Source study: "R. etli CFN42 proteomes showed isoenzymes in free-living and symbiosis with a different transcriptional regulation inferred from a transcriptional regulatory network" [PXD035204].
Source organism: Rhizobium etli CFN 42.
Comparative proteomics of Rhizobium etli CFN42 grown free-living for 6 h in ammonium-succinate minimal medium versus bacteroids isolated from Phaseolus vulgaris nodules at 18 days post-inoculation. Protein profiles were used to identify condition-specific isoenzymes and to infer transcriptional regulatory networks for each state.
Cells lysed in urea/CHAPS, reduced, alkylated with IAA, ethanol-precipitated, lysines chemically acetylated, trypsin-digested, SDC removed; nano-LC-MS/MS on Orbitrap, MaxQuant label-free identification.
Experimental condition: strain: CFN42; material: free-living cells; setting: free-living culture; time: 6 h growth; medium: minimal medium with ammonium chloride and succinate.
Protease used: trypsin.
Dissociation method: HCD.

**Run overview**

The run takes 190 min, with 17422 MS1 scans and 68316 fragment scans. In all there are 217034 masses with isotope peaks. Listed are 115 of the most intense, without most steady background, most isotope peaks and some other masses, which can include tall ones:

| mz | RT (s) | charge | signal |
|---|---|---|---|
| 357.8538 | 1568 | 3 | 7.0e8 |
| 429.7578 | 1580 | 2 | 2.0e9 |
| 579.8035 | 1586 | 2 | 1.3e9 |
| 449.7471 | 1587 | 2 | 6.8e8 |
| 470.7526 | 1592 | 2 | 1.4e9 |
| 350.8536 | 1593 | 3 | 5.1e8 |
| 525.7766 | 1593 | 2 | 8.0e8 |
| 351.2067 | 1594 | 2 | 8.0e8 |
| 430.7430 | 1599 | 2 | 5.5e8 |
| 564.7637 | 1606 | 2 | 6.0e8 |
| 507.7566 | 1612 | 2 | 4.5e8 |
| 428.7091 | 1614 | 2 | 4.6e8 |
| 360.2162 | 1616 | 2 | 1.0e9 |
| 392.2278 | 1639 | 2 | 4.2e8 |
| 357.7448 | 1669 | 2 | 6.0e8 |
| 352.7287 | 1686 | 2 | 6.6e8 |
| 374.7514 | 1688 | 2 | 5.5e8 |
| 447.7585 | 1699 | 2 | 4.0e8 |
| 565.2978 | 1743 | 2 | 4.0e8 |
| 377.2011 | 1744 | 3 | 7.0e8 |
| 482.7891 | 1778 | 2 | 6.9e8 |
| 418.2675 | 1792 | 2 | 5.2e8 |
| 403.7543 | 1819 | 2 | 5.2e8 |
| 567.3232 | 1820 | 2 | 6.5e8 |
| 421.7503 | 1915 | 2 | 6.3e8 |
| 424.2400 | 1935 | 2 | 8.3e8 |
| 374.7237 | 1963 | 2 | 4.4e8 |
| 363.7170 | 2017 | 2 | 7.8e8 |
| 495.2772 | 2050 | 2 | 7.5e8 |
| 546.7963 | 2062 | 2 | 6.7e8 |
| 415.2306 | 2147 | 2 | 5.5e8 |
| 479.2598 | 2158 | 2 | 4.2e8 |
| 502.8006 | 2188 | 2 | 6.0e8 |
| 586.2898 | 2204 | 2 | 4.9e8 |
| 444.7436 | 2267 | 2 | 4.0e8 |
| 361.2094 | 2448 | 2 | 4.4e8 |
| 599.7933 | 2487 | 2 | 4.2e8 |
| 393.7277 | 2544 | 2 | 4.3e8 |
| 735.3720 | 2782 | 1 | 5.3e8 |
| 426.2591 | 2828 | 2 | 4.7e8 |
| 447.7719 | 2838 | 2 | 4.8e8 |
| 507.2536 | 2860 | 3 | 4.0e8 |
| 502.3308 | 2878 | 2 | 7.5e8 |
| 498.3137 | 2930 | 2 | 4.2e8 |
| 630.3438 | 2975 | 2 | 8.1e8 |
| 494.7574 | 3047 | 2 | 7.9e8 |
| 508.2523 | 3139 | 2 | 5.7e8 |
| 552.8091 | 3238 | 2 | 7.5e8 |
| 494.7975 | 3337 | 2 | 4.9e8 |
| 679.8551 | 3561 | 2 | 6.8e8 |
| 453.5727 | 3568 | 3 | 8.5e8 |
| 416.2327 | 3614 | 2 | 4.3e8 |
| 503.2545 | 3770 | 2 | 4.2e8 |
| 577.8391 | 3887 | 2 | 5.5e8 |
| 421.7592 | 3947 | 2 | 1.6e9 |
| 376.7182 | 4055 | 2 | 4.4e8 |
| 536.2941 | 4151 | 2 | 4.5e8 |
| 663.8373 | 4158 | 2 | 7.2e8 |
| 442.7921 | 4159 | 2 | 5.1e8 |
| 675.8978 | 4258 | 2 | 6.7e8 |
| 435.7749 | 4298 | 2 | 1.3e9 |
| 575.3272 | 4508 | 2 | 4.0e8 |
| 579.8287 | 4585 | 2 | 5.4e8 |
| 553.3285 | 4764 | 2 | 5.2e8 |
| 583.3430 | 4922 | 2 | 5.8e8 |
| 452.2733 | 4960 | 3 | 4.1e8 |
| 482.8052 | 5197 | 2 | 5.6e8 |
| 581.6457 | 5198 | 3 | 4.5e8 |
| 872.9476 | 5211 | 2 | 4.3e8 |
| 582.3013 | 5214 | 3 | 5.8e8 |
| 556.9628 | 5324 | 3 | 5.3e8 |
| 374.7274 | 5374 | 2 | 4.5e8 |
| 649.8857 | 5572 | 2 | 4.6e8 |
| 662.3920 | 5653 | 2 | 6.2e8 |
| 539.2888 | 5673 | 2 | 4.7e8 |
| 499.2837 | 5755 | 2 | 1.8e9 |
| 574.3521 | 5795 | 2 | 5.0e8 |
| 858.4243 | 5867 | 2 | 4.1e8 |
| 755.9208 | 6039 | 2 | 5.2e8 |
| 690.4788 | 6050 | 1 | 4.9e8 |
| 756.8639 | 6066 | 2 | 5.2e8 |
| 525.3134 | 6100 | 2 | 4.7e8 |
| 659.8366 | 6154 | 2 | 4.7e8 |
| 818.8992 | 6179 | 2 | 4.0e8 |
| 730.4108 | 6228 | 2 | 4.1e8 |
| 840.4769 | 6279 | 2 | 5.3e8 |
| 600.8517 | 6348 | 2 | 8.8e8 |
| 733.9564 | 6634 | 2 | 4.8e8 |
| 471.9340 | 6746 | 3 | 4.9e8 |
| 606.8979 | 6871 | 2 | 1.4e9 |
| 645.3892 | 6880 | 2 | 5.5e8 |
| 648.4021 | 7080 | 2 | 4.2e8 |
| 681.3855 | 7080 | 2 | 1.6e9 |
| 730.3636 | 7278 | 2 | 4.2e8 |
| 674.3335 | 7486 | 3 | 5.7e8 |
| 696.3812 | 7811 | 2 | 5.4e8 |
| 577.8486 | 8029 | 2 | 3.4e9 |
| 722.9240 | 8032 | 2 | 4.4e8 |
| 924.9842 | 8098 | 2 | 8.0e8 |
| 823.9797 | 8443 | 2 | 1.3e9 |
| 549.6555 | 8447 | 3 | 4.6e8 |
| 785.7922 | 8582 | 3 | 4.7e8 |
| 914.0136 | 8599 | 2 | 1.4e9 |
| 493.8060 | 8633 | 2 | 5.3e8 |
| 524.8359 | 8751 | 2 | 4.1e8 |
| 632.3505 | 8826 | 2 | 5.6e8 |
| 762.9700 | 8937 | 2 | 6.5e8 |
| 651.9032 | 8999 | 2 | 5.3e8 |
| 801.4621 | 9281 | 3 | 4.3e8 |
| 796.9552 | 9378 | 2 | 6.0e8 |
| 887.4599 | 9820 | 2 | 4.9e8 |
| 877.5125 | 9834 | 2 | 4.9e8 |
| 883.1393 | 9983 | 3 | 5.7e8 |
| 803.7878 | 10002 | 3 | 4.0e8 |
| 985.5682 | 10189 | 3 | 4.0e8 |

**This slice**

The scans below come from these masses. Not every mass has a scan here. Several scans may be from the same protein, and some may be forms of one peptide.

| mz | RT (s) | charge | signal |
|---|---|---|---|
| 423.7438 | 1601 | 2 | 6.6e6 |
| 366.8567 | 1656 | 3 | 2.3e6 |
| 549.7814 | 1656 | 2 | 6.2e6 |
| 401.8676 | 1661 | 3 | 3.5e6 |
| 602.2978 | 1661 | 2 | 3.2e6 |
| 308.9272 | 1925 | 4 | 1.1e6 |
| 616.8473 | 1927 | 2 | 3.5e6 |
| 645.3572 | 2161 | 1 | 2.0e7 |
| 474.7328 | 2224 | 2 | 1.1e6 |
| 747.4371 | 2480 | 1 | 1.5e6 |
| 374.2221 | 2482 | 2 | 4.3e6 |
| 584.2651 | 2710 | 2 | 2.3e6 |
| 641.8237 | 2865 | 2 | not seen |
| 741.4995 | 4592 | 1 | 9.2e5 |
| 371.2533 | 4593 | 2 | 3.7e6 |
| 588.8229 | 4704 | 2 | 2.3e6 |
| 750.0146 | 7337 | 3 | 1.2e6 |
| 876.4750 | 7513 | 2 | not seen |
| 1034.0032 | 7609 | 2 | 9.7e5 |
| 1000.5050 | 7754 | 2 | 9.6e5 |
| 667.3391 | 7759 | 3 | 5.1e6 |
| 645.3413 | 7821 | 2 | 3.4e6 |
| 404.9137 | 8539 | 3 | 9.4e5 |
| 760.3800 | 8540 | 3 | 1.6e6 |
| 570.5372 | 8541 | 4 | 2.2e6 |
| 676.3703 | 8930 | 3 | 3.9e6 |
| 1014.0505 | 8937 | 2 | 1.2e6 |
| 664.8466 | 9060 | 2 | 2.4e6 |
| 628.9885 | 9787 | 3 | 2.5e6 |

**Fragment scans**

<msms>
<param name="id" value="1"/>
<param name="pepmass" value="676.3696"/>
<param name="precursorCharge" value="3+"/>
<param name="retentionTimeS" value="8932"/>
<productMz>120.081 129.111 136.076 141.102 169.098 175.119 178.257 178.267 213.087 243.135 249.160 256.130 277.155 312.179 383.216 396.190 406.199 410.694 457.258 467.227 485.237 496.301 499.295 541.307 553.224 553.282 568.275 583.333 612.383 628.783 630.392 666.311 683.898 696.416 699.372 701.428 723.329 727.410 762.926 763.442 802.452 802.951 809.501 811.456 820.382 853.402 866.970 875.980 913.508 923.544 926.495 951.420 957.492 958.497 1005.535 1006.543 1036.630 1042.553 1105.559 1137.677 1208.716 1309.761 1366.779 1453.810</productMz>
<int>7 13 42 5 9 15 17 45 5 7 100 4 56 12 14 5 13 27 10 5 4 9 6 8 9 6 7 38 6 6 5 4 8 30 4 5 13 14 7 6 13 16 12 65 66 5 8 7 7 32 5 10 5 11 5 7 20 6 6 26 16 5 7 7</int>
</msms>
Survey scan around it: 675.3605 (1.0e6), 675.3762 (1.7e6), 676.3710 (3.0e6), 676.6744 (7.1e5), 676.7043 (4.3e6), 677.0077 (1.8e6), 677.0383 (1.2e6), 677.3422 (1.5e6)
Marked peaks:
y1: 175.119
y2: 312.179
y3: 383.216
y4: 496.301
y5: 583.333
y6: 696.416
y7: 809.501
y8: 923.544
y9: 1036.630
y10: 1137.677
y11: 1208.716
y12: 1309.761
y13: 1366.779
y13^2: 683.898
y14: 1453.810
y14^2: 727.410
y15^2: 762.926
y16^2: 811.456
y16^3: 541.307
y17^2: 875.980
b2: 277.155
b3: 406.199
y16-18^2: 802.452
y16-17^2: 802.951
y17-18^2: 866.970
b4-18: 485.237
a2: 249.160
int PA-28: 141.102
int PA: 169.098
int LE: 243.135
int PAS: 256.130
immonium Y: 136.076
Proposed sequence: YLEPASGTATLNLLSLAHR, probability 0.99

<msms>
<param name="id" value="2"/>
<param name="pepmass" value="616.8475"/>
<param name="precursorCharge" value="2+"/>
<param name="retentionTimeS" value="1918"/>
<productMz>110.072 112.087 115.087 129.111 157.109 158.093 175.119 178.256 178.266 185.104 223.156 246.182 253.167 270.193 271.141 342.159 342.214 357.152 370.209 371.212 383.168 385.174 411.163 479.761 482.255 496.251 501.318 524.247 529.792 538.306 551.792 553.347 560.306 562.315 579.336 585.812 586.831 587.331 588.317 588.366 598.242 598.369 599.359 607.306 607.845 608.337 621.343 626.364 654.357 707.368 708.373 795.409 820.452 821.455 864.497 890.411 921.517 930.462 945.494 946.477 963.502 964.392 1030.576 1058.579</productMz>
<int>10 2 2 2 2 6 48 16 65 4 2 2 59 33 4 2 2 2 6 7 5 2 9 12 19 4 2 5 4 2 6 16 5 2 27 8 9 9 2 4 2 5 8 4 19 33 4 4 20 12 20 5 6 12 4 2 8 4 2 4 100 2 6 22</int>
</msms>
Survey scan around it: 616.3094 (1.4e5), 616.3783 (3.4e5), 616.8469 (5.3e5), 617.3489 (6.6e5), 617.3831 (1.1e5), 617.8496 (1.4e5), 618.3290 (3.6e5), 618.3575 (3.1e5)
Marked peaks:
y1: 175.119
y5: 579.336
y7: 795.409
y9: 963.502
y9^2: 482.255
y10^2: 560.306
b2: 270.193
b6: 654.357
b8: 864.497
b9: 921.517
b10: 1058.579
b10^2: 529.792
y1-18: 157.109
y1-17: 158.093
y5-17: 562.315
y9-18: 945.494
y9-17: 946.477
y10-17^2: 551.792
b2-17: 253.167
a6: 626.364
a10: 1030.576
parent-18^2: 607.845
parent-17^2: 608.337
int PASE: 385.174
immonium H: 110.072
immonium R-17: 112.087
Proposed sequence: IRPASEPIGHR, probability 0.99

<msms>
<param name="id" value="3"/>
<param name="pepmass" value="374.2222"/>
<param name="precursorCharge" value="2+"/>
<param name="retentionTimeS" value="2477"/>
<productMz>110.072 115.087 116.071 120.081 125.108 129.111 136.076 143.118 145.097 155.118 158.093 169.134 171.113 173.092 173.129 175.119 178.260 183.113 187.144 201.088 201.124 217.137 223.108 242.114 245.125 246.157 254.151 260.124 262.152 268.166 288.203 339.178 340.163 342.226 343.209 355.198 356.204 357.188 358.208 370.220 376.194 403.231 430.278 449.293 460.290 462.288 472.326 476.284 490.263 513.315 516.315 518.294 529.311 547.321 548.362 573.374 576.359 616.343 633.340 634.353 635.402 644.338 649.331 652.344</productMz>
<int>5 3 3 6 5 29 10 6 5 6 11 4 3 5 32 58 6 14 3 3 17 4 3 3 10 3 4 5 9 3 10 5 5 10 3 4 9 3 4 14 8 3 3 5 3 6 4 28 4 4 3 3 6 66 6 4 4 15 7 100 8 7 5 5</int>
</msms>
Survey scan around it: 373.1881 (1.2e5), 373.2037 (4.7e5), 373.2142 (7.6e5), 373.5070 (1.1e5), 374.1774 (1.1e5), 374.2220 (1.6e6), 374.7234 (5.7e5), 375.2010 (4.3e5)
Marked peaks:
y1: 175.119
y2: 262.152
y4: 476.284
y5: 547.321
y6: 634.353
b2: 201.124
y1-17: 158.093
y2-17: 245.125
y3-17: 358.208
y5-18: 529.311
y6-18: 616.343
b2-18: 183.113
b3-18: 254.151
b4-18: 355.198
a2: 173.129
int AT-28: 145.097
int AT: 173.092
int SAT-18: 242.114
int SAT: 260.124
Proposed sequence: LSATISR, probability 0.85

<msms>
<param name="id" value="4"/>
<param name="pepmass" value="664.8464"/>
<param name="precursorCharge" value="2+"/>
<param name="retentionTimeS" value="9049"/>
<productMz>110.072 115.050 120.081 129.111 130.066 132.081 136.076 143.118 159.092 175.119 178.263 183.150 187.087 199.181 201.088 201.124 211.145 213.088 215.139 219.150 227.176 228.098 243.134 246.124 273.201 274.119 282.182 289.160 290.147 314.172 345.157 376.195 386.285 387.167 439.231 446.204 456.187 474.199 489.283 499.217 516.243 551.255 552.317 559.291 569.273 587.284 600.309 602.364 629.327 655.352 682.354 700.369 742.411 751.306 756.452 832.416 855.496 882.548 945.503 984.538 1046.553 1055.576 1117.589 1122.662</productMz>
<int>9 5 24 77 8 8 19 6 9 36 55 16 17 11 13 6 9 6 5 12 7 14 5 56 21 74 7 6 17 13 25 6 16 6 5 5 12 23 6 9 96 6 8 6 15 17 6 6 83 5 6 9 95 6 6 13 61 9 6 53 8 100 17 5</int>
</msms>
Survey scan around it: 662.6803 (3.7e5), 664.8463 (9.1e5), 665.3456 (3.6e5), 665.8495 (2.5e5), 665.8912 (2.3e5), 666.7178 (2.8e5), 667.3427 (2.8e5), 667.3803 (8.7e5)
Marked peaks:
y1: 175.119
y2: 290.147
y4: 516.243
y5: 629.327
y6: 742.411
y7: 855.496
y8: 984.538
y9: 1055.576
b2: 274.119
b3: 345.157
b4: 474.199
b5: 587.284
b6: 700.369
y4-17: 499.217
b4-18: 456.187
b5-18: 569.273
b6-18: 682.354
a2: 246.124
a4: 446.204
a5: 559.291
int IP-28: 183.150
int LI-28: 199.181
int AE: 201.088
int IP: 211.145
int EL-28: 215.139
int LI: 227.176
int EL: 243.134
int AEL: 314.172
int WAE: 387.167
immonium W: 159.092
Proposed sequence: SWAELIIPEDR, probability 0.99

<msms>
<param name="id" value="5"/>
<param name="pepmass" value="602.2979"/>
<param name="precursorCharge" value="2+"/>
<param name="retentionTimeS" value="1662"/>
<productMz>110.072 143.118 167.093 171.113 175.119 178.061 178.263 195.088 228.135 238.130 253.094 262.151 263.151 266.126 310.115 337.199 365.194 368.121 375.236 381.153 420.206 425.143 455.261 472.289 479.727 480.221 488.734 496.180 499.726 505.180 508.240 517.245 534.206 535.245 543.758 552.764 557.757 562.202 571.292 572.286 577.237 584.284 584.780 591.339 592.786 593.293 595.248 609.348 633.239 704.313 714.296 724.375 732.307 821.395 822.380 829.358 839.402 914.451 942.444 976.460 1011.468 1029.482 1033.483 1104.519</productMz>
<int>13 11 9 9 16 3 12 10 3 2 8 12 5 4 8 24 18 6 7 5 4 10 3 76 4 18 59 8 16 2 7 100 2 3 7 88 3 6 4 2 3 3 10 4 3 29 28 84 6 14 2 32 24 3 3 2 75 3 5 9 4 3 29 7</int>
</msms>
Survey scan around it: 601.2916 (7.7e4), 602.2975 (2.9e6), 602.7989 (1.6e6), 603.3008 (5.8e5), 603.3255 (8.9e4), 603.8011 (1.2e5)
Marked peaks:
y1: 175.119
y2: 262.151
y3: 375.236
y4: 472.289
y5: 609.348
y6: 724.375
y7: 839.402
y7^2: 420.206
y8: 976.460
y8^2: 488.734
y9: 1033.483
y9^2: 517.245
y10: 1104.519
y10^2: 552.764
b2: 171.113
b3: 228.135
b4: 365.194
b5: 480.221
b6: 595.248
b7: 732.307
b8: 829.358
b9: 942.444
b10: 1029.482
y4-17: 455.261
y5-18: 591.339
y7-18: 821.395
y7-17: 822.380
y8-18^2: 479.727
y9-18^2: 508.240
y10-18^2: 543.758
b6-18: 577.237
b7-18: 714.296
b10-18: 1011.468
a2: 143.118
a4: 337.199
a7: 704.313
a9: 914.451
parent-18^2: 593.293
int GH-28: 167.093
int GH: 195.088
int HD: 253.094
int AGH: 266.126
int GHD: 310.115
int HDD: 368.121
int AGHD: 381.153
int GHDD: 425.143
int HDDH: 505.180
immonium H: 110.072
Proposed sequence: VAGHDDHPLSR, probability 0.99

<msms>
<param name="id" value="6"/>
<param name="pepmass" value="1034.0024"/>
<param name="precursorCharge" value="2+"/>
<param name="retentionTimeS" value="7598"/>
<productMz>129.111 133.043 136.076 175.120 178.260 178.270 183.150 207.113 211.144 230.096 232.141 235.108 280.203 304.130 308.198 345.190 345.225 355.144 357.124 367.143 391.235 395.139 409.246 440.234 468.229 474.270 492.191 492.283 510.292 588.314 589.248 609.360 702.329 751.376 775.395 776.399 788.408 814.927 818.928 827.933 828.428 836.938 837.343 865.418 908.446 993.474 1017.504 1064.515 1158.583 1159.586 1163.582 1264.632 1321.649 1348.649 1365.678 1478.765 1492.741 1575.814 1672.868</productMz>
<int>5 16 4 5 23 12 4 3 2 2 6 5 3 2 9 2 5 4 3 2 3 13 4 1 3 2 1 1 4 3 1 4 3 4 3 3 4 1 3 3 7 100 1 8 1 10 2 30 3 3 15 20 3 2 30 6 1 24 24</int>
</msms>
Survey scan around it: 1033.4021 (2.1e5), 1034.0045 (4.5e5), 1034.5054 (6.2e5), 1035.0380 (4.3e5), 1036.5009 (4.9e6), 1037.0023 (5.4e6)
Marked peaks:
y1: 175.120
y2: 232.141
y3: 345.225
y4: 474.270
y5: 588.314
y6: 751.376
y7: 865.418
y8: 993.474
y9: 1064.515
y10: 1163.582
y11: 1264.632
y12: 1365.678
y13: 1478.765
y14: 1575.814
y14^2: 788.408
y15: 1672.868
y15^2: 836.938
b2: 235.108
b3: 395.139
b4: 492.191
b5: 589.248
b6: 702.329
y12-17: 1348.649
y15-18^2: 827.933
y15-17^2: 828.428
y16-17^2: 908.446
a2: 207.113
a3: 367.143
int PI-28: 183.150
int PI: 211.144
int PPI: 308.198
int C(cam)PP: 355.144
int PPIT: 409.246
int C(cam)PPI: 468.229
int PPITT: 510.292
int PPITTV: 609.360
immonium C(cam): 133.043
immonium Y: 136.076
Proposed sequence: YAC(cam)PPITTVAQNYNEIGR, probability 0.99

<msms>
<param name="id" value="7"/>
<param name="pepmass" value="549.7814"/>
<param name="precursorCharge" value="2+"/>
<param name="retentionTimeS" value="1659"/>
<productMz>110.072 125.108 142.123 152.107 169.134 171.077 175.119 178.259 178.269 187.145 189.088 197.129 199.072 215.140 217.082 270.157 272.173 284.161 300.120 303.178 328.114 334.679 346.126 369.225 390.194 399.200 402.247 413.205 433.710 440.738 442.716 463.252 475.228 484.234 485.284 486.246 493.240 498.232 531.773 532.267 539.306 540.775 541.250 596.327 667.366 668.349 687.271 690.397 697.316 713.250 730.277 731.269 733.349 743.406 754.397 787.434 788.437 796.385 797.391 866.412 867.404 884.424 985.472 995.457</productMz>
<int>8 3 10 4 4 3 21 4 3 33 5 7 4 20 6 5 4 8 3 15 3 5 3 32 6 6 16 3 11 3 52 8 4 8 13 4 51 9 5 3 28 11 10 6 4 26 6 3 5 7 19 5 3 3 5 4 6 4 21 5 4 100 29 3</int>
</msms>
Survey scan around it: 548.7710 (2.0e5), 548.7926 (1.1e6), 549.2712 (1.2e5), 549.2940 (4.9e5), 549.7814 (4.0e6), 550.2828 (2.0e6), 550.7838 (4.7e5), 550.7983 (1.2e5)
Marked peaks:
y1: 175.119
y2: 303.178
y3: 402.247
y4: 539.306
y4^2: 270.157
y5: 668.349
y5^2: 334.679
y6: 797.391
y6^2: 399.200
y7: 884.424
y7^2: 442.716
y8: 985.472
y8^2: 493.240
b2: 215.140
b6: 697.316
b7: 796.385
y6-18^2: 390.194
y7-18: 866.412
y7-17: 867.404
y7-18^2: 433.710
y8-18^2: 484.234
b2-18: 197.129
b3-18: 284.161
b4-18: 413.205
a2: 187.145
parent-18^2: 540.775
int TS-18: 171.077
int TS: 189.088
int SE-18: 199.072
int SE: 217.082
int SEE-18: 328.114
int SEE: 346.126
immonium H: 110.072
Proposed sequence: LTSEEHVQR, probability 0.99

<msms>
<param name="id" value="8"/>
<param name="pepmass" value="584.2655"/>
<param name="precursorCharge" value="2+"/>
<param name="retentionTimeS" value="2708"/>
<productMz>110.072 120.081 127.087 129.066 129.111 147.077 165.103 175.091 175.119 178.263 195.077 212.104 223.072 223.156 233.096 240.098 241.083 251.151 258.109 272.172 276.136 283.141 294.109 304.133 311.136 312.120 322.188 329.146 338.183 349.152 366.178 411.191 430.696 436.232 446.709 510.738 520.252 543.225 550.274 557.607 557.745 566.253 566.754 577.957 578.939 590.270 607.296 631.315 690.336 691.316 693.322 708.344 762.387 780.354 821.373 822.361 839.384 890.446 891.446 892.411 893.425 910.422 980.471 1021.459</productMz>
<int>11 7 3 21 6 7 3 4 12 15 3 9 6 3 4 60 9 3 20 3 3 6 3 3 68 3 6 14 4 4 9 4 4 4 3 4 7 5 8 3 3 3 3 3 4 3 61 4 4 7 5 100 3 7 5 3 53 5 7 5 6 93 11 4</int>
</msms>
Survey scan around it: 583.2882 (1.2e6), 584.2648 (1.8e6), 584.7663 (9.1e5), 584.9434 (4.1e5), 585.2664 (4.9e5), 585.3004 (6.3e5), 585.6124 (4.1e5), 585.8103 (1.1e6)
Marked peaks:
y1: 175.119
y2: 322.188
y3: 436.232
y4: 550.274
y5: 607.296
y6: 708.344
y7: 839.384
y8: 910.422
b2: 258.109
b3: 329.146
y5-17: 590.270
y6-18: 690.336
y6-17: 691.316
y7-18: 821.373
y7-17: 822.361
y7-18^2: 411.191
y8-18: 892.411
y8-18^2: 446.709
y9-17: 1021.459
y9-18^2: 510.738
b2-18: 240.098
b2-17: 241.083
b3-18: 311.136
b3-17: 312.120
b5-18: 543.225
int MT: 233.096
int AMT: 304.133
immonium F: 120.081
Proposed sequence: EQAMTGNNFR, probability 0.99

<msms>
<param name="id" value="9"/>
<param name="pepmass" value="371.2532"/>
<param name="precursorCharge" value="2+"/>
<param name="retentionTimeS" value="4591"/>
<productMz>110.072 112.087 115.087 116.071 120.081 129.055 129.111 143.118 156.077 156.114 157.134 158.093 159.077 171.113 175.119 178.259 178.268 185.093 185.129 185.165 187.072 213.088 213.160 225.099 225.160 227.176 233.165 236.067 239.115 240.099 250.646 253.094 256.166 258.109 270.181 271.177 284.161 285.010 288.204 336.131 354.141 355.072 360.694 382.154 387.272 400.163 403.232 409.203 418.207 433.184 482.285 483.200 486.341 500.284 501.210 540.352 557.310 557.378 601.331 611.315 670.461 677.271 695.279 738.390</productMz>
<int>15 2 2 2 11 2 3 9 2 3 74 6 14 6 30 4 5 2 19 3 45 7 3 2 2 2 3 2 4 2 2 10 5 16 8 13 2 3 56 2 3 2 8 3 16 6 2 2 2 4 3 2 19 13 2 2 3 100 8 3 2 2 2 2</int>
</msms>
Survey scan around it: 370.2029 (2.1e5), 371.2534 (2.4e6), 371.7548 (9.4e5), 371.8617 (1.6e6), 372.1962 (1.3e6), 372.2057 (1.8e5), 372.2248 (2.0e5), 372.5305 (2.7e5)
Marked peaks:
y1: 175.119
y2: 288.204
y3: 387.272
y4: 486.341
y5: 557.378
y6: 670.461
b2: 185.129
b3: 256.166
y1-17: 158.093
y2-17: 271.177
y5-17: 540.352
a2: 157.134
int AV-28: 143.118
int AV: 171.113
int VL-28: 185.165
int VL: 213.160
int AVV: 270.181
immonium R-17: 112.087
Proposed sequence: AIAVVLR, probability 0.99

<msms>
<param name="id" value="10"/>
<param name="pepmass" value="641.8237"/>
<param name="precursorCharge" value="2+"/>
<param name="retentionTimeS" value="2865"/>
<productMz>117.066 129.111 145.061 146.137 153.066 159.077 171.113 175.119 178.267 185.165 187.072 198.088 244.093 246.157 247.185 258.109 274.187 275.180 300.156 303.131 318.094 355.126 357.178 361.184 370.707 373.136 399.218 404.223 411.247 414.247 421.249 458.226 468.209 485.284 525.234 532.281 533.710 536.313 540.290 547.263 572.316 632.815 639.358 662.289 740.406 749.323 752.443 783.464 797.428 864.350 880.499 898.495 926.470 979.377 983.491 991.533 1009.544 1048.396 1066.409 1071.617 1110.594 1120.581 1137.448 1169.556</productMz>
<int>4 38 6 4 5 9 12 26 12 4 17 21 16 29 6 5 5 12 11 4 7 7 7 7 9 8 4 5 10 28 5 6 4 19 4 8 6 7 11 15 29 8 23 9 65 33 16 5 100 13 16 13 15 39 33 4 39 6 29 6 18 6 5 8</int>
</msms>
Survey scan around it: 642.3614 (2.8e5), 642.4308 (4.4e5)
Marked peaks:
y1: 175.119
y2: 246.157
y4: 414.247
y5: 485.284
y6: 572.316
y8: 740.406
y8^2: 370.707
y9: 797.428
y9^2: 399.218
y10: 926.470
y11: 983.491
y13: 1169.556
b2: 171.113
b3: 300.156
b4: 357.178
b5-18: 468.209
b6-18: 525.234
parent-18^2: 632.815
int AS: 159.077
int GE: 187.072
int GEG: 244.093
int GEGE: 373.136
Proposed sequence: LGEGEGPASAPAAR, probability 0.99

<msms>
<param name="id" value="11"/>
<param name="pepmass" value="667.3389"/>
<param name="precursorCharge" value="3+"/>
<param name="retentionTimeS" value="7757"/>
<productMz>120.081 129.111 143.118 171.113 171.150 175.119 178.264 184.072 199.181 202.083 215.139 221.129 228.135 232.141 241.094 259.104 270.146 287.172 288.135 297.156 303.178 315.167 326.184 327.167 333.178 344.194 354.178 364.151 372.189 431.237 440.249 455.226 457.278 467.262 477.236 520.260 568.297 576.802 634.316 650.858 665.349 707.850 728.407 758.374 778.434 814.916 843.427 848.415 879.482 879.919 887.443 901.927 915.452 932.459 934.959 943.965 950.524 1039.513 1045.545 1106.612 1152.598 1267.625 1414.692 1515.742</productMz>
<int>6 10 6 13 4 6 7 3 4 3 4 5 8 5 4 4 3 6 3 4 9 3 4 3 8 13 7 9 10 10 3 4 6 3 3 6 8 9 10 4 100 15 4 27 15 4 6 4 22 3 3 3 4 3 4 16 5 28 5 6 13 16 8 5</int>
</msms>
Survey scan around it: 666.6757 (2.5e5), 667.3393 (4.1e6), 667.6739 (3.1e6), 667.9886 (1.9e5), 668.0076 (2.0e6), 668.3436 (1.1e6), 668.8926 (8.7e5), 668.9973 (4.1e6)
Marked peaks:
y1: 175.119
y2: 232.141
y3: 303.178
y4: 431.237
y5: 568.297
y6: 665.349
y6^2: 333.178
y7: 778.434
y8: 879.482
y8^2: 440.249
y9: 1039.513
y9^2: 520.260
y10: 1152.598
y10^2: 576.802
y11: 1267.625
y11^2: 634.316
y12: 1414.692
y12^2: 707.850
y13: 1515.742
y13^2: 758.374
y14^2: 814.916
y15^2: 843.427
y17^2: 915.452
y18^2: 943.965
b2: 171.113
b3: 228.135
b4: 315.167
b5: 372.189
b9: 848.415
y18-18^2: 934.959
b4-18: 297.156
b5-18: 354.178
b6-18: 467.262
a2: 143.118
a4: 287.172
a5: 344.194
int GGS-18: 184.072
int GGS: 202.083
int LT: 215.139
int GGSG: 259.104
int TFD: 364.151
int LTFD: 477.236
immonium F: 120.081
Proposed sequence: IGGSGLTFDLC(cam)TLPHQAGR, probability 0.99

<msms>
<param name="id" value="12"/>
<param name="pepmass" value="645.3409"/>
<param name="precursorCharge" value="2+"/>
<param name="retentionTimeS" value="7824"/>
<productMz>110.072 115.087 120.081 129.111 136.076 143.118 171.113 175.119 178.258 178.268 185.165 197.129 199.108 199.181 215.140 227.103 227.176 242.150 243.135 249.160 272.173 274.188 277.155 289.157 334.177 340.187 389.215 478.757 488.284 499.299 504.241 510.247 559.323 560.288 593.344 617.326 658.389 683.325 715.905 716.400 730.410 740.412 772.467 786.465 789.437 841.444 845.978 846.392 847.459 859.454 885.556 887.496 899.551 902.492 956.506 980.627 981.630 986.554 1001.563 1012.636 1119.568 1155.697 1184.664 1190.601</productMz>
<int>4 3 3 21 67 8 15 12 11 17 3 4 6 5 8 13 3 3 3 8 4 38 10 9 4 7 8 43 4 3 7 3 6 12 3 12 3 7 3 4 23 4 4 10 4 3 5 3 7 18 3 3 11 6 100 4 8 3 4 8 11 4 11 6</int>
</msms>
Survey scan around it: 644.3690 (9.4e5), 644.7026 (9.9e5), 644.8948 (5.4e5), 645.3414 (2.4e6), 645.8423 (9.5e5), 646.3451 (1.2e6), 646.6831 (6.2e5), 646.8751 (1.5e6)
Marked peaks:
y1: 175.119
y2: 274.188
y3: 389.215
y4: 504.241
y5: 617.326
y6: 730.410
y7: 859.454
y8: 956.506
y8^2: 478.757
y9: 1119.568
y9^2: 560.288
y10: 1190.601
b2: 171.113
b3: 334.177
y7-18: 841.444
a2: 143.118
int PE-28: 199.108
int LL-28: 199.181
int EL-28: 215.140
int PE: 227.103
int LL: 227.176
int EL: 243.135
int PEL: 340.187
int PELLDD: 683.325
immonium Y: 136.076
Proposed sequence: VAYPELLDDVR, probability 0.99

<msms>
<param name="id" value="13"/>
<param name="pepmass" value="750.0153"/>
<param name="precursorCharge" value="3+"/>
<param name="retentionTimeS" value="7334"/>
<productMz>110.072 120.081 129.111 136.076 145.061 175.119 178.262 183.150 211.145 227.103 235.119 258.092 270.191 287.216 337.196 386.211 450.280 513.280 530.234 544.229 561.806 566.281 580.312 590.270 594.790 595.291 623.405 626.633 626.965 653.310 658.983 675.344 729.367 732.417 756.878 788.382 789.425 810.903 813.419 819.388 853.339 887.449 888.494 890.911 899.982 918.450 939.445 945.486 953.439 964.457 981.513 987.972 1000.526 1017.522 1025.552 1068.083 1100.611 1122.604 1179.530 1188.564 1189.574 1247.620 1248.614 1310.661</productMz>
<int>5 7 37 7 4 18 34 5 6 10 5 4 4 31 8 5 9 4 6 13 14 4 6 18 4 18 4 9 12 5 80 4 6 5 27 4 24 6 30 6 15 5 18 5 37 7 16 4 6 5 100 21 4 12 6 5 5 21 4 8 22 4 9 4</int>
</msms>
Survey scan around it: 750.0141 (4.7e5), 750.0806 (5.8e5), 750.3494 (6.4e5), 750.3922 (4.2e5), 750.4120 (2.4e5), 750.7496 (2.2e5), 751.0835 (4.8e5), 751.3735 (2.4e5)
Marked peaks:
y1: 175.119
y7: 789.425
y8: 888.494
y9: 1025.552
y9^2: 513.280
y10: 1122.604
y10^2: 561.806
y12: 1310.661
y13^2: 729.367
y14^2: 810.903
y15^2: 890.911
y16^2: 939.445
y17^2: 987.972
y17^3: 658.983
b2: 145.061
y7-18^2: 386.211
immonium H: 110.072
immonium F: 120.081
immonium Y: 136.076
Proposed sequence: SGEPPC(cam)YFGMPHVNTNALTR, probability 0.99

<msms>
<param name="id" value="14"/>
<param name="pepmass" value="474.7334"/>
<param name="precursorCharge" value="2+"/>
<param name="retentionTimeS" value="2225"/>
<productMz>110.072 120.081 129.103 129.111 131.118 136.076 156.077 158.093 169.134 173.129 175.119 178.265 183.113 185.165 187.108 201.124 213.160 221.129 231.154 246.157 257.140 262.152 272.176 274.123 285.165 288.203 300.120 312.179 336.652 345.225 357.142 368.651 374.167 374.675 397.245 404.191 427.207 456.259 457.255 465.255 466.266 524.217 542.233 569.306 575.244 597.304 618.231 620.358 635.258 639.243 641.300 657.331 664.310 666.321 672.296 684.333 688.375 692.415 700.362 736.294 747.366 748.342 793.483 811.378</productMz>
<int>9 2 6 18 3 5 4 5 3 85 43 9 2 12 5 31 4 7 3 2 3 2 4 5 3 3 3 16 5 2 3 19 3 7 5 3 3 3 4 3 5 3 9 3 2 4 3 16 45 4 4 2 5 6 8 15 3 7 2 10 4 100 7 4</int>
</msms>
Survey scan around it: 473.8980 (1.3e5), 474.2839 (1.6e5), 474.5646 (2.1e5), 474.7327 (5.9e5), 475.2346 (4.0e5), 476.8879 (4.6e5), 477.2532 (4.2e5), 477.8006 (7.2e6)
Marked peaks:
y1: 175.119
y3: 404.191
y5: 635.258
y6: 748.342
y6^2: 374.675
b2: 201.124
y1-17: 158.093
y5-17: 618.231
b2-18: 183.113
a2: 173.129
int VL-28: 185.165
int VL: 213.160
int LC(cam): 274.123
Proposed sequence: TVLC(cam)ANDR, probability 0.50

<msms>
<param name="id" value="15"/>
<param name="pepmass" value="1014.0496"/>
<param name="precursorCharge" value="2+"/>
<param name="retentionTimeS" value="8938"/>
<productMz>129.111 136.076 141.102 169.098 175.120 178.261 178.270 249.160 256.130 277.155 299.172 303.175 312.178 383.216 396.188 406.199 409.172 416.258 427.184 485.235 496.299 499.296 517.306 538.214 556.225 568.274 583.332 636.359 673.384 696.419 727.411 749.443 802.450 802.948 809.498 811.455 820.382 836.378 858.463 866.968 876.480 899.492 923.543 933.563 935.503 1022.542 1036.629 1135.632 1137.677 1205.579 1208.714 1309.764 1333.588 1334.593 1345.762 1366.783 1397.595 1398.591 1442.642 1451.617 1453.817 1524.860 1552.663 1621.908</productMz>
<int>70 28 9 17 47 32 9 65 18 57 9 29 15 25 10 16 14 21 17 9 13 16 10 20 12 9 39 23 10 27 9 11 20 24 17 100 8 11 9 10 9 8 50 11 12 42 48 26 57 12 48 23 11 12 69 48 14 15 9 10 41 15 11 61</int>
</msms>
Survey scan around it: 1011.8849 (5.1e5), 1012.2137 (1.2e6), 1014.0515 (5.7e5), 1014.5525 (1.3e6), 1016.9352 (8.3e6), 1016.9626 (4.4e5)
The same neutral mass as scan 1, at another charge and at about the same time. The peaks in common include scan 1's y9, y10, y11, y12, y13, y14, y14^2 and y16^2.
Marked peaks:
y1: 175.120
y2: 312.178
y3: 383.216
y4: 496.299
y5: 583.332
y6: 696.419
y7: 809.498
y8: 923.543
y9: 1036.629
y10: 1137.677
y11: 1208.714
y12: 1309.764
y13: 1366.783
y14: 1453.817
y14^2: 727.411
y15: 1524.860
y16: 1621.908
y16^2: 811.455
b2: 277.155
b3: 406.199
y16-18^2: 802.450
y16-17^2: 802.948
y17-18^2: 866.968
b4-18: 485.235
a2: 249.160
int PA-28: 141.102
int PA: 169.098
int PAS: 256.130
immonium Y: 136.076
Proposed sequence: YLEPASGTATLNLLSLAHR, probability 0.99

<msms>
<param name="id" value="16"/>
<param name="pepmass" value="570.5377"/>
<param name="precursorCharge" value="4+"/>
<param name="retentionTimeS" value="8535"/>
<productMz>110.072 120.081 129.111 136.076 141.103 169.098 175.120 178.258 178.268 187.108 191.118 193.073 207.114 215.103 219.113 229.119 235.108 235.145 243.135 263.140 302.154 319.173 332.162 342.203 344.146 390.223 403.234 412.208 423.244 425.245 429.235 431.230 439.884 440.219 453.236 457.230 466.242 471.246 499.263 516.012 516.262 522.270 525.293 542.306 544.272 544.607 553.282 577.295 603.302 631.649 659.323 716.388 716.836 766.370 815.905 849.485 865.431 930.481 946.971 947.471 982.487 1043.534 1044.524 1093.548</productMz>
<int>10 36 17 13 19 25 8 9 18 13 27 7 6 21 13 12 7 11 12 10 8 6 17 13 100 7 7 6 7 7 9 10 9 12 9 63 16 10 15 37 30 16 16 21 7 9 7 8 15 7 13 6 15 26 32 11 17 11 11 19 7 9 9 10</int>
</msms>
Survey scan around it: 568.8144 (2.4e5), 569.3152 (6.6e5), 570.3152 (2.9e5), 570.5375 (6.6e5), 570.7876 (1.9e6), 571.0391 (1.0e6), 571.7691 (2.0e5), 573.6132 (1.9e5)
Marked peaks:
y1: 175.120
y3: 319.173
y4: 466.242
y5: 603.302
y5^2: 302.154
y6: 716.388
y8: 930.481
y9: 1093.548
y11^2: 659.323
y11^3: 439.884
y12^2: 716.836
y13^2: 766.370
y14^2: 815.905
y14^3: 544.272
y15^2: 865.431
y15^3: 577.295
y16^2: 946.971
y16^3: 631.649
y17^2: 982.487
y18^4: 516.012
b2: 219.113
y8-17^2: 457.230
a2: 191.118
int PAY: 332.162
int PAYV: 431.230
immonium H: 110.072
immonium F: 120.081
immonium Y: 136.076
y11^3 isotope: 440.219
y18^4 isotope: 516.262
y14^3 isotope: 544.607
y16^2 isotope: 947.471
Proposed sequence: FAPAYVVVDSHYDVLHFSGR, probability 0.99

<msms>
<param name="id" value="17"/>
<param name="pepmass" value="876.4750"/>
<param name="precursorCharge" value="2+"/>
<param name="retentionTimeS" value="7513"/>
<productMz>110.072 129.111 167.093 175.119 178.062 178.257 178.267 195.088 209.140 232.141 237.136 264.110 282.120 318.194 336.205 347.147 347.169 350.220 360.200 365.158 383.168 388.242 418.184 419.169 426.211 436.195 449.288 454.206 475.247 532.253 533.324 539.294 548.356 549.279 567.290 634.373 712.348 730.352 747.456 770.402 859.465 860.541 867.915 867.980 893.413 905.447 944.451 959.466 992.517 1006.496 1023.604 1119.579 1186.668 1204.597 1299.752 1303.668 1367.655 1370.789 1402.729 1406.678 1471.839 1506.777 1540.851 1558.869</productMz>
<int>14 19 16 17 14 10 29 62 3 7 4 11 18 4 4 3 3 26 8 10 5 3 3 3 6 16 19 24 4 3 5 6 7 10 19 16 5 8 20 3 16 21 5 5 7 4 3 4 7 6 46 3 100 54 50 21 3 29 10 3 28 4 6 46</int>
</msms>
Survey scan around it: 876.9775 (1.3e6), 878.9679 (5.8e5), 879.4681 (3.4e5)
Marked peaks:
y1: 175.119
y9: 992.517
y11: 1204.597
y12: 1303.668
y13: 1402.729
y14^2: 770.402
b3: 350.220
b4: 449.288
b5: 548.356
immonium H: 110.072
Proposed sequence: VLHVVPDNVSEGALFR, probability 0.90

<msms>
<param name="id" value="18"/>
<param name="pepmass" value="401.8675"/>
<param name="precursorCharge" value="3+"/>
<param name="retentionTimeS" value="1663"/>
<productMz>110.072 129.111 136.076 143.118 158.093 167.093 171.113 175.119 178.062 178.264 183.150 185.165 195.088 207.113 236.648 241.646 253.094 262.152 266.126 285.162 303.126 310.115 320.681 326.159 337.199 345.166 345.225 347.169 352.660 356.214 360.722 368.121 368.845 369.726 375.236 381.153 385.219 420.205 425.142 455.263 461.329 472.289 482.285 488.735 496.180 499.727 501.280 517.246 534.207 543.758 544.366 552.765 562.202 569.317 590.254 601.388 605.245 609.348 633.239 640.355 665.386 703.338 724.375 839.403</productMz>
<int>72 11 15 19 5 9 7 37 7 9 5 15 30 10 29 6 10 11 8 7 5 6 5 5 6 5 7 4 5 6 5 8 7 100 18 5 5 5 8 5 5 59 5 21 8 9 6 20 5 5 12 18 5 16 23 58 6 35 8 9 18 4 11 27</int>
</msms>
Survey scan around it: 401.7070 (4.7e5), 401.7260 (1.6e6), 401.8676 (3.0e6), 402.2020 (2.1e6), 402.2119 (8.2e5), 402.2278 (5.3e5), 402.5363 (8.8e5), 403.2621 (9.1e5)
Same neutral mass as scan 5, at another charge and at about the same time. The peaks in common include scan 5's y4, y5, y6, y7, y7^2, y8^2, y9^2 and y10^2.
Marked peaks:
y1: 175.119
y2: 262.152
y3: 375.236
y4: 472.289
y4^2: 236.648
y5: 609.348
y6: 724.375
y7: 839.403
y7^2: 420.205
y8^2: 488.735
y8^3: 326.159
y9^2: 517.246
y9^3: 345.166
y10^2: 552.765
y10^3: 368.845
b2: 171.113
y1-17: 158.093
y4-17: 455.263
y10-18^2: 543.758
a2: 143.118
int GH-28: 167.093
int GH: 195.088
int HD: 253.094
int AGH: 266.126
int GHD: 310.115
int HDD: 368.121
int AGHD: 381.153
int GHDD: 425.142
immonium H: 110.072
Proposed sequence: VAGHDDHPLSR, probability 0.99

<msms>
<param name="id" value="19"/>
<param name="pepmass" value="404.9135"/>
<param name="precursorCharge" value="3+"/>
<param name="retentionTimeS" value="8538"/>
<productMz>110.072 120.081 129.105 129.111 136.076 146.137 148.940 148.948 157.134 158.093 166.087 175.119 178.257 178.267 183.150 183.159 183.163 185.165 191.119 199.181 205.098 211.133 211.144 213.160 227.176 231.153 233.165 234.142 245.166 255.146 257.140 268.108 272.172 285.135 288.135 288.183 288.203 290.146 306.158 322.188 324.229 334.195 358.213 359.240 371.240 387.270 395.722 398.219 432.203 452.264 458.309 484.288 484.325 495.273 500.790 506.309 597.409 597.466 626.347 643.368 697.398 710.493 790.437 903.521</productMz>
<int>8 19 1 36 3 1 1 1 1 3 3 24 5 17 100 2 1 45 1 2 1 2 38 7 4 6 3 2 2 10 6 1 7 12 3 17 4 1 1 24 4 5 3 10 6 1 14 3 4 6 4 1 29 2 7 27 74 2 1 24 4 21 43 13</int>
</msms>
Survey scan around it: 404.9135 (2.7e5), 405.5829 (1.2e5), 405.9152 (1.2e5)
Marked peaks:
y1: 175.119
y2: 288.203
y3: 359.240
y4: 506.309
y5: 643.368
y5^2: 322.188
y6: 790.437
y6^2: 395.722
y7: 903.521
y7^2: 452.264
y8^2: 500.790
y8^3: 334.195
b2: 213.160
y1-17: 158.093
y5-17: 626.347
a2: 185.165
int IPI: 324.229
int PIF: 358.213
int IFH: 398.219
int FHF: 432.203
int PIFH: 495.273
immonium H: 110.072
immonium F: 120.081
Proposed sequence: VIPIFHFALR, probability 0.99

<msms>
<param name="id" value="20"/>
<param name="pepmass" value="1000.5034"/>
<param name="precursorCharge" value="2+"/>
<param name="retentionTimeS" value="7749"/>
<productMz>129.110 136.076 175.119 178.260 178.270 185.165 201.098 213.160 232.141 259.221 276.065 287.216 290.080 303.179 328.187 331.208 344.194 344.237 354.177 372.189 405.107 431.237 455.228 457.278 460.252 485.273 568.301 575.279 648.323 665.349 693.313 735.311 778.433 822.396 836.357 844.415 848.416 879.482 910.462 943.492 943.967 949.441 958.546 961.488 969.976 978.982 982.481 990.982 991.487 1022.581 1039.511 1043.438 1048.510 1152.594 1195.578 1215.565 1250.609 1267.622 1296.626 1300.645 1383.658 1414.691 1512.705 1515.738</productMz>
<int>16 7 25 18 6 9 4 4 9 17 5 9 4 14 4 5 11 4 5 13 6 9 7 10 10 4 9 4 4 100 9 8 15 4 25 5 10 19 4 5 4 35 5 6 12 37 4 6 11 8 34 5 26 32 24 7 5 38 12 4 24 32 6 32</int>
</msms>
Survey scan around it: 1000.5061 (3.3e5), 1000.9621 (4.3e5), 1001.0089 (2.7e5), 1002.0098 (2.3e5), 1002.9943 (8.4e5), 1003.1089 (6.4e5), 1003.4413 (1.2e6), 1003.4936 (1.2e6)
The same neutral mass as scan 11, at another charge and at about the same time. Shared peaks include scan 11's y7, y8, y9, y10, y11, y12, y13 and y18^2.
Marked peaks:
y1: 175.119
y2: 232.141
y3: 303.179
y4: 431.237
y5: 568.301
y6: 665.349
y7: 778.433
y8: 879.482
y9: 1039.511
y10: 1152.594
y11: 1267.622
y12: 1414.691
y13: 1515.738
y18^2: 943.967
b5: 372.189
b6: 485.273
b9: 848.416
y6-17: 648.323
b5-18: 354.177
b10-18: 943.492
a5: 344.194
a6: 457.278
Proposed sequence: IGGSGLTFDLC(cam)TLPHQAGR, probability 0.99
Probably mixed in: IVDC(cam)ESTFVITC(cam)DEGVR (2+), giving b2 213.160, b3 328.187, y3 331.208, y4 460.252, y5 575.279, y6 735.311, y7 836.357, y8 949.441, y9 1048.510, y10 1195.578, y11 1296.626, y12 1383.658, y13 1512.705

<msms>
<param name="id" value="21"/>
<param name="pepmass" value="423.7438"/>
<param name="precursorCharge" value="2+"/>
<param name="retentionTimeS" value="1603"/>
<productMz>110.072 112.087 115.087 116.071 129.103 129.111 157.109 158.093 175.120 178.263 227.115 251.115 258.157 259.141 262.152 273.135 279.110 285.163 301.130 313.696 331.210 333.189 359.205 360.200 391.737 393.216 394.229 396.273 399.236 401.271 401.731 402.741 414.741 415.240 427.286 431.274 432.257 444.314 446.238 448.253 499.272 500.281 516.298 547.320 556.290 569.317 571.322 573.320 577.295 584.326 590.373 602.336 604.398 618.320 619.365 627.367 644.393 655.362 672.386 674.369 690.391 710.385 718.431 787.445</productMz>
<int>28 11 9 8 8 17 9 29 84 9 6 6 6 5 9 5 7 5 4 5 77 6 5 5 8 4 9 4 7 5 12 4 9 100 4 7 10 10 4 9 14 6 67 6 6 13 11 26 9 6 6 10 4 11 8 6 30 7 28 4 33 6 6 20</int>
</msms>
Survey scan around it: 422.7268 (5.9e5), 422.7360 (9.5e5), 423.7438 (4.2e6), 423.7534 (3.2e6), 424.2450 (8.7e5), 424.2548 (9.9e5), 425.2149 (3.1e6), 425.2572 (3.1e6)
Marked peaks:
y1: 175.120
y4: 448.253
y5: 577.295
b3: 399.236
b4: 500.281
b5: 571.322
y1-18: 157.109
y1-17: 158.093
y2-18: 258.157
y2-17: 259.141
parent-18^2: 414.741
immonium R-17: 112.087
Proposed sequence: RLETATR, probability 0.99

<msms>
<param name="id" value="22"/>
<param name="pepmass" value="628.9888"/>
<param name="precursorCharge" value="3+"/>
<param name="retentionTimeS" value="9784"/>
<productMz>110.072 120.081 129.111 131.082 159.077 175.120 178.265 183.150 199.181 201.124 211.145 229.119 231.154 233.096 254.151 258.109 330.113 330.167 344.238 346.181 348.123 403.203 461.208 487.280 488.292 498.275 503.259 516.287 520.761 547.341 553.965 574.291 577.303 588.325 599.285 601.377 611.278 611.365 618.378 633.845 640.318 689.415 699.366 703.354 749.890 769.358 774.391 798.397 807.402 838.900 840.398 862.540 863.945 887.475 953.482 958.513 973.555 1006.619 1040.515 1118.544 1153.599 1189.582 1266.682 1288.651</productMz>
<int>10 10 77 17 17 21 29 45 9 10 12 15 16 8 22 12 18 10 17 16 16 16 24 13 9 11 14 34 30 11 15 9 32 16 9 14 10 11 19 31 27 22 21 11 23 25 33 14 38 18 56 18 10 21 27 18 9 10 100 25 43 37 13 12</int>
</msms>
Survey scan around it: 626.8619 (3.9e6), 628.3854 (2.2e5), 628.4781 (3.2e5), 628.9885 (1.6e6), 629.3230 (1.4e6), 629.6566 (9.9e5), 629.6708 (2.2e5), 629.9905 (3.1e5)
Marked peaks:
y1: 175.120
y4: 503.259
y5: 640.318
y6: 769.358
y7: 840.398
y8: 953.482
y9: 1040.515
y9^2: 520.761
y10: 1153.599
y10^2: 577.303
y11: 1266.682
y11^2: 633.845
y12^2: 699.366
y13^2: 749.890
y14^2: 807.402
y15^2: 863.945
b2: 159.077
y14-18^2: 798.397
b3-18: 254.151
a2: 131.082
int IS: 201.124
int ID: 229.119
int TM: 233.096
int QE: 258.109
int DTM-18: 330.113
int TID: 330.167
int TML: 346.181
int DTM: 348.123
int IDTM: 461.208
immonium H: 110.072
Proposed sequence: GTIDTMLISLAEHAQER, probability 0.99

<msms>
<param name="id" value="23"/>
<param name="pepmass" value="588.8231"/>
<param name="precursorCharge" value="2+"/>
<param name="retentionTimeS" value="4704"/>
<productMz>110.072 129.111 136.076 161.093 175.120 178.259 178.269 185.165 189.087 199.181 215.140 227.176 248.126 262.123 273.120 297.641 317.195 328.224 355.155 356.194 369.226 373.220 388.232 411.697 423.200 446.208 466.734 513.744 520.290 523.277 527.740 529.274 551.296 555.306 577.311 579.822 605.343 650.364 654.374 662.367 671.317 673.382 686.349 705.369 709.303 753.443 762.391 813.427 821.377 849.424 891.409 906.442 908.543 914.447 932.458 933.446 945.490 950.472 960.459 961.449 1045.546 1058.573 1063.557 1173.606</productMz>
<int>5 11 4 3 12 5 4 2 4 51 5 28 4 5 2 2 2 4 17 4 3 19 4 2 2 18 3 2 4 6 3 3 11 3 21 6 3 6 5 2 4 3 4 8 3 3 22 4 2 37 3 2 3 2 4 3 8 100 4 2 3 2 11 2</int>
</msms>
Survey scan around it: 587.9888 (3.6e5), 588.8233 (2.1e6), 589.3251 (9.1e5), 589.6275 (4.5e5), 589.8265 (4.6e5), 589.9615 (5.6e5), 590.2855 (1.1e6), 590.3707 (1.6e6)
Marked peaks:
y1: 175.120
y3: 373.220
y4: 520.290
y5: 577.311
y6: 705.369
y7: 762.391
y8: 849.424
y9: 950.472
y10: 1063.557
b2: 227.176
b3: 328.224
y3-17: 356.194
y9-18: 932.458
y9-17: 933.446
y9-18^2: 466.734
y10-18: 1045.546
y10-18^2: 523.277
a2: 199.181
parent-18^2: 579.822
int TS-28: 161.093
int TS: 189.087
int LT: 215.140
int SGQ: 273.120
Proposed sequence: ILTSGQGFPTR, probability 0.99

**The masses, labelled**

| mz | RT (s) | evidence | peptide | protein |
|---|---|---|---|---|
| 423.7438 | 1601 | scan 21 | RLETATR | cheRf |
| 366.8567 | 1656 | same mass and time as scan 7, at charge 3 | LTSEEHVQR | cheRf |
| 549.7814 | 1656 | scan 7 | LTSEEHVQR | cheRf |
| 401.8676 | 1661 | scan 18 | VAGHDDHPLSR | Probable transcriptional regulator protein, LacI family (Q2K1R2) |
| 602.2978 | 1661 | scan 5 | VAGHDDHPLSR | Probable transcriptional regulator protein, LacI family (Q2K1R2) |
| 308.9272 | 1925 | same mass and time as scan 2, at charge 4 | IRPASEPIGHR | cheRf |
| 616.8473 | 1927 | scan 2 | IRPASEPIGHR | cheRf |
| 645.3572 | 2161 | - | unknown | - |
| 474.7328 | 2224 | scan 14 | TVLC(cam)ANDR (uncertain) | Probable transcriptional regulator protein, LacI family (Q2K1R2), if the peptide is right |
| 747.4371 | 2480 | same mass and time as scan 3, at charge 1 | LSATISR | cheRf |
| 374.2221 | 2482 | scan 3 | LSATISR | cheRf |
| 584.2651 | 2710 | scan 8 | EQAMTGNNFR | cheRf |
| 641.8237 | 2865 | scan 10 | LGEGEGPASAPAAR | Probable transcriptional regulator protein, LacI family (Q2K1R2) |
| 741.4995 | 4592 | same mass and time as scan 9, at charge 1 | AIAVVLR | cheRf |
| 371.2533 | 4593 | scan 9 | AIAVVLR | cheRf |
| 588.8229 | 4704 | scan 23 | ILTSGQGFPTR | Probable transcriptional regulator protein, LacI family (Q2K1R2) |
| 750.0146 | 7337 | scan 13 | SGEPPC(cam)YFGMPHVNTNALTR | Probable transcriptional regulator protein, LacI family (Q2K1R2) |
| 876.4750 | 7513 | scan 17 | VLHVVPDNVSEGALFR | Metal-dependent hydrolase protein (Q2JZW5) |
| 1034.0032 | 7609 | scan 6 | YAC(cam)PPITTVAQNYNEIGR | Probable transcriptional regulator protein, LacI family (Q2K1R2) |
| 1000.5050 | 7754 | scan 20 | IGGSGLTFDLC(cam)TLPHQAGR | Metal-dependent hydrolase protein (Q2JZW5) |
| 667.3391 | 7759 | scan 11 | IGGSGLTFDLC(cam)TLPHQAGR | Metal-dependent hydrolase protein (Q2JZW5) |
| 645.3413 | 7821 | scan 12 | VAYPELLDDVR | cheRf |
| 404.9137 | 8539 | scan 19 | VIPIFHFALR | cheRf |
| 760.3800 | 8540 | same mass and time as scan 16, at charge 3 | FAPAYVVVDSHYDVLHFSGR | cheRf |
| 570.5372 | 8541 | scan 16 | FAPAYVVVDSHYDVLHFSGR | cheRf |
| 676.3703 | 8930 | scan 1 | YLEPASGTATLNLLSLAHR | cheRf |
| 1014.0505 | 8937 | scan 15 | YLEPASGTATLNLLSLAHR | cheRf |
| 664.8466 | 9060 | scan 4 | SWAELIIPEDR | cheRf |
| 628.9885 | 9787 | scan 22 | GTIDTMLISLAEHAQER | cheRf |

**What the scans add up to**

- Scans 1, 2, 3, 4, 7, 8, 9, 12, 15, 16, 19, 21 and 22: 12 peptides of Blue-light-activated histidine kinase (cheRf, Q2JZL7). These scans cover residues 114-148, 447-456, 488-494, 524-530, 539-558, 562-580, 652-660, 791-801 and 1024-1044 of its 1324 residues.
- Scans 5, 6, 10, 13, 18 and 23: 5 peptides of Probable transcriptional regulator protein, LacI family (RHE_PC00216, Q2K1R2). These scans cover residues 179-198, 237-247, 281-309 and 319-332 of its 345 residues. Scan 14 may belong here too.
- Scans 11, 17 and 20: 2 peptides of Metal-dependent hydrolase protein (RHE_PE00433, Q2JZW5). These scans cover residues 61-76 and 82-100 of its 229 residues.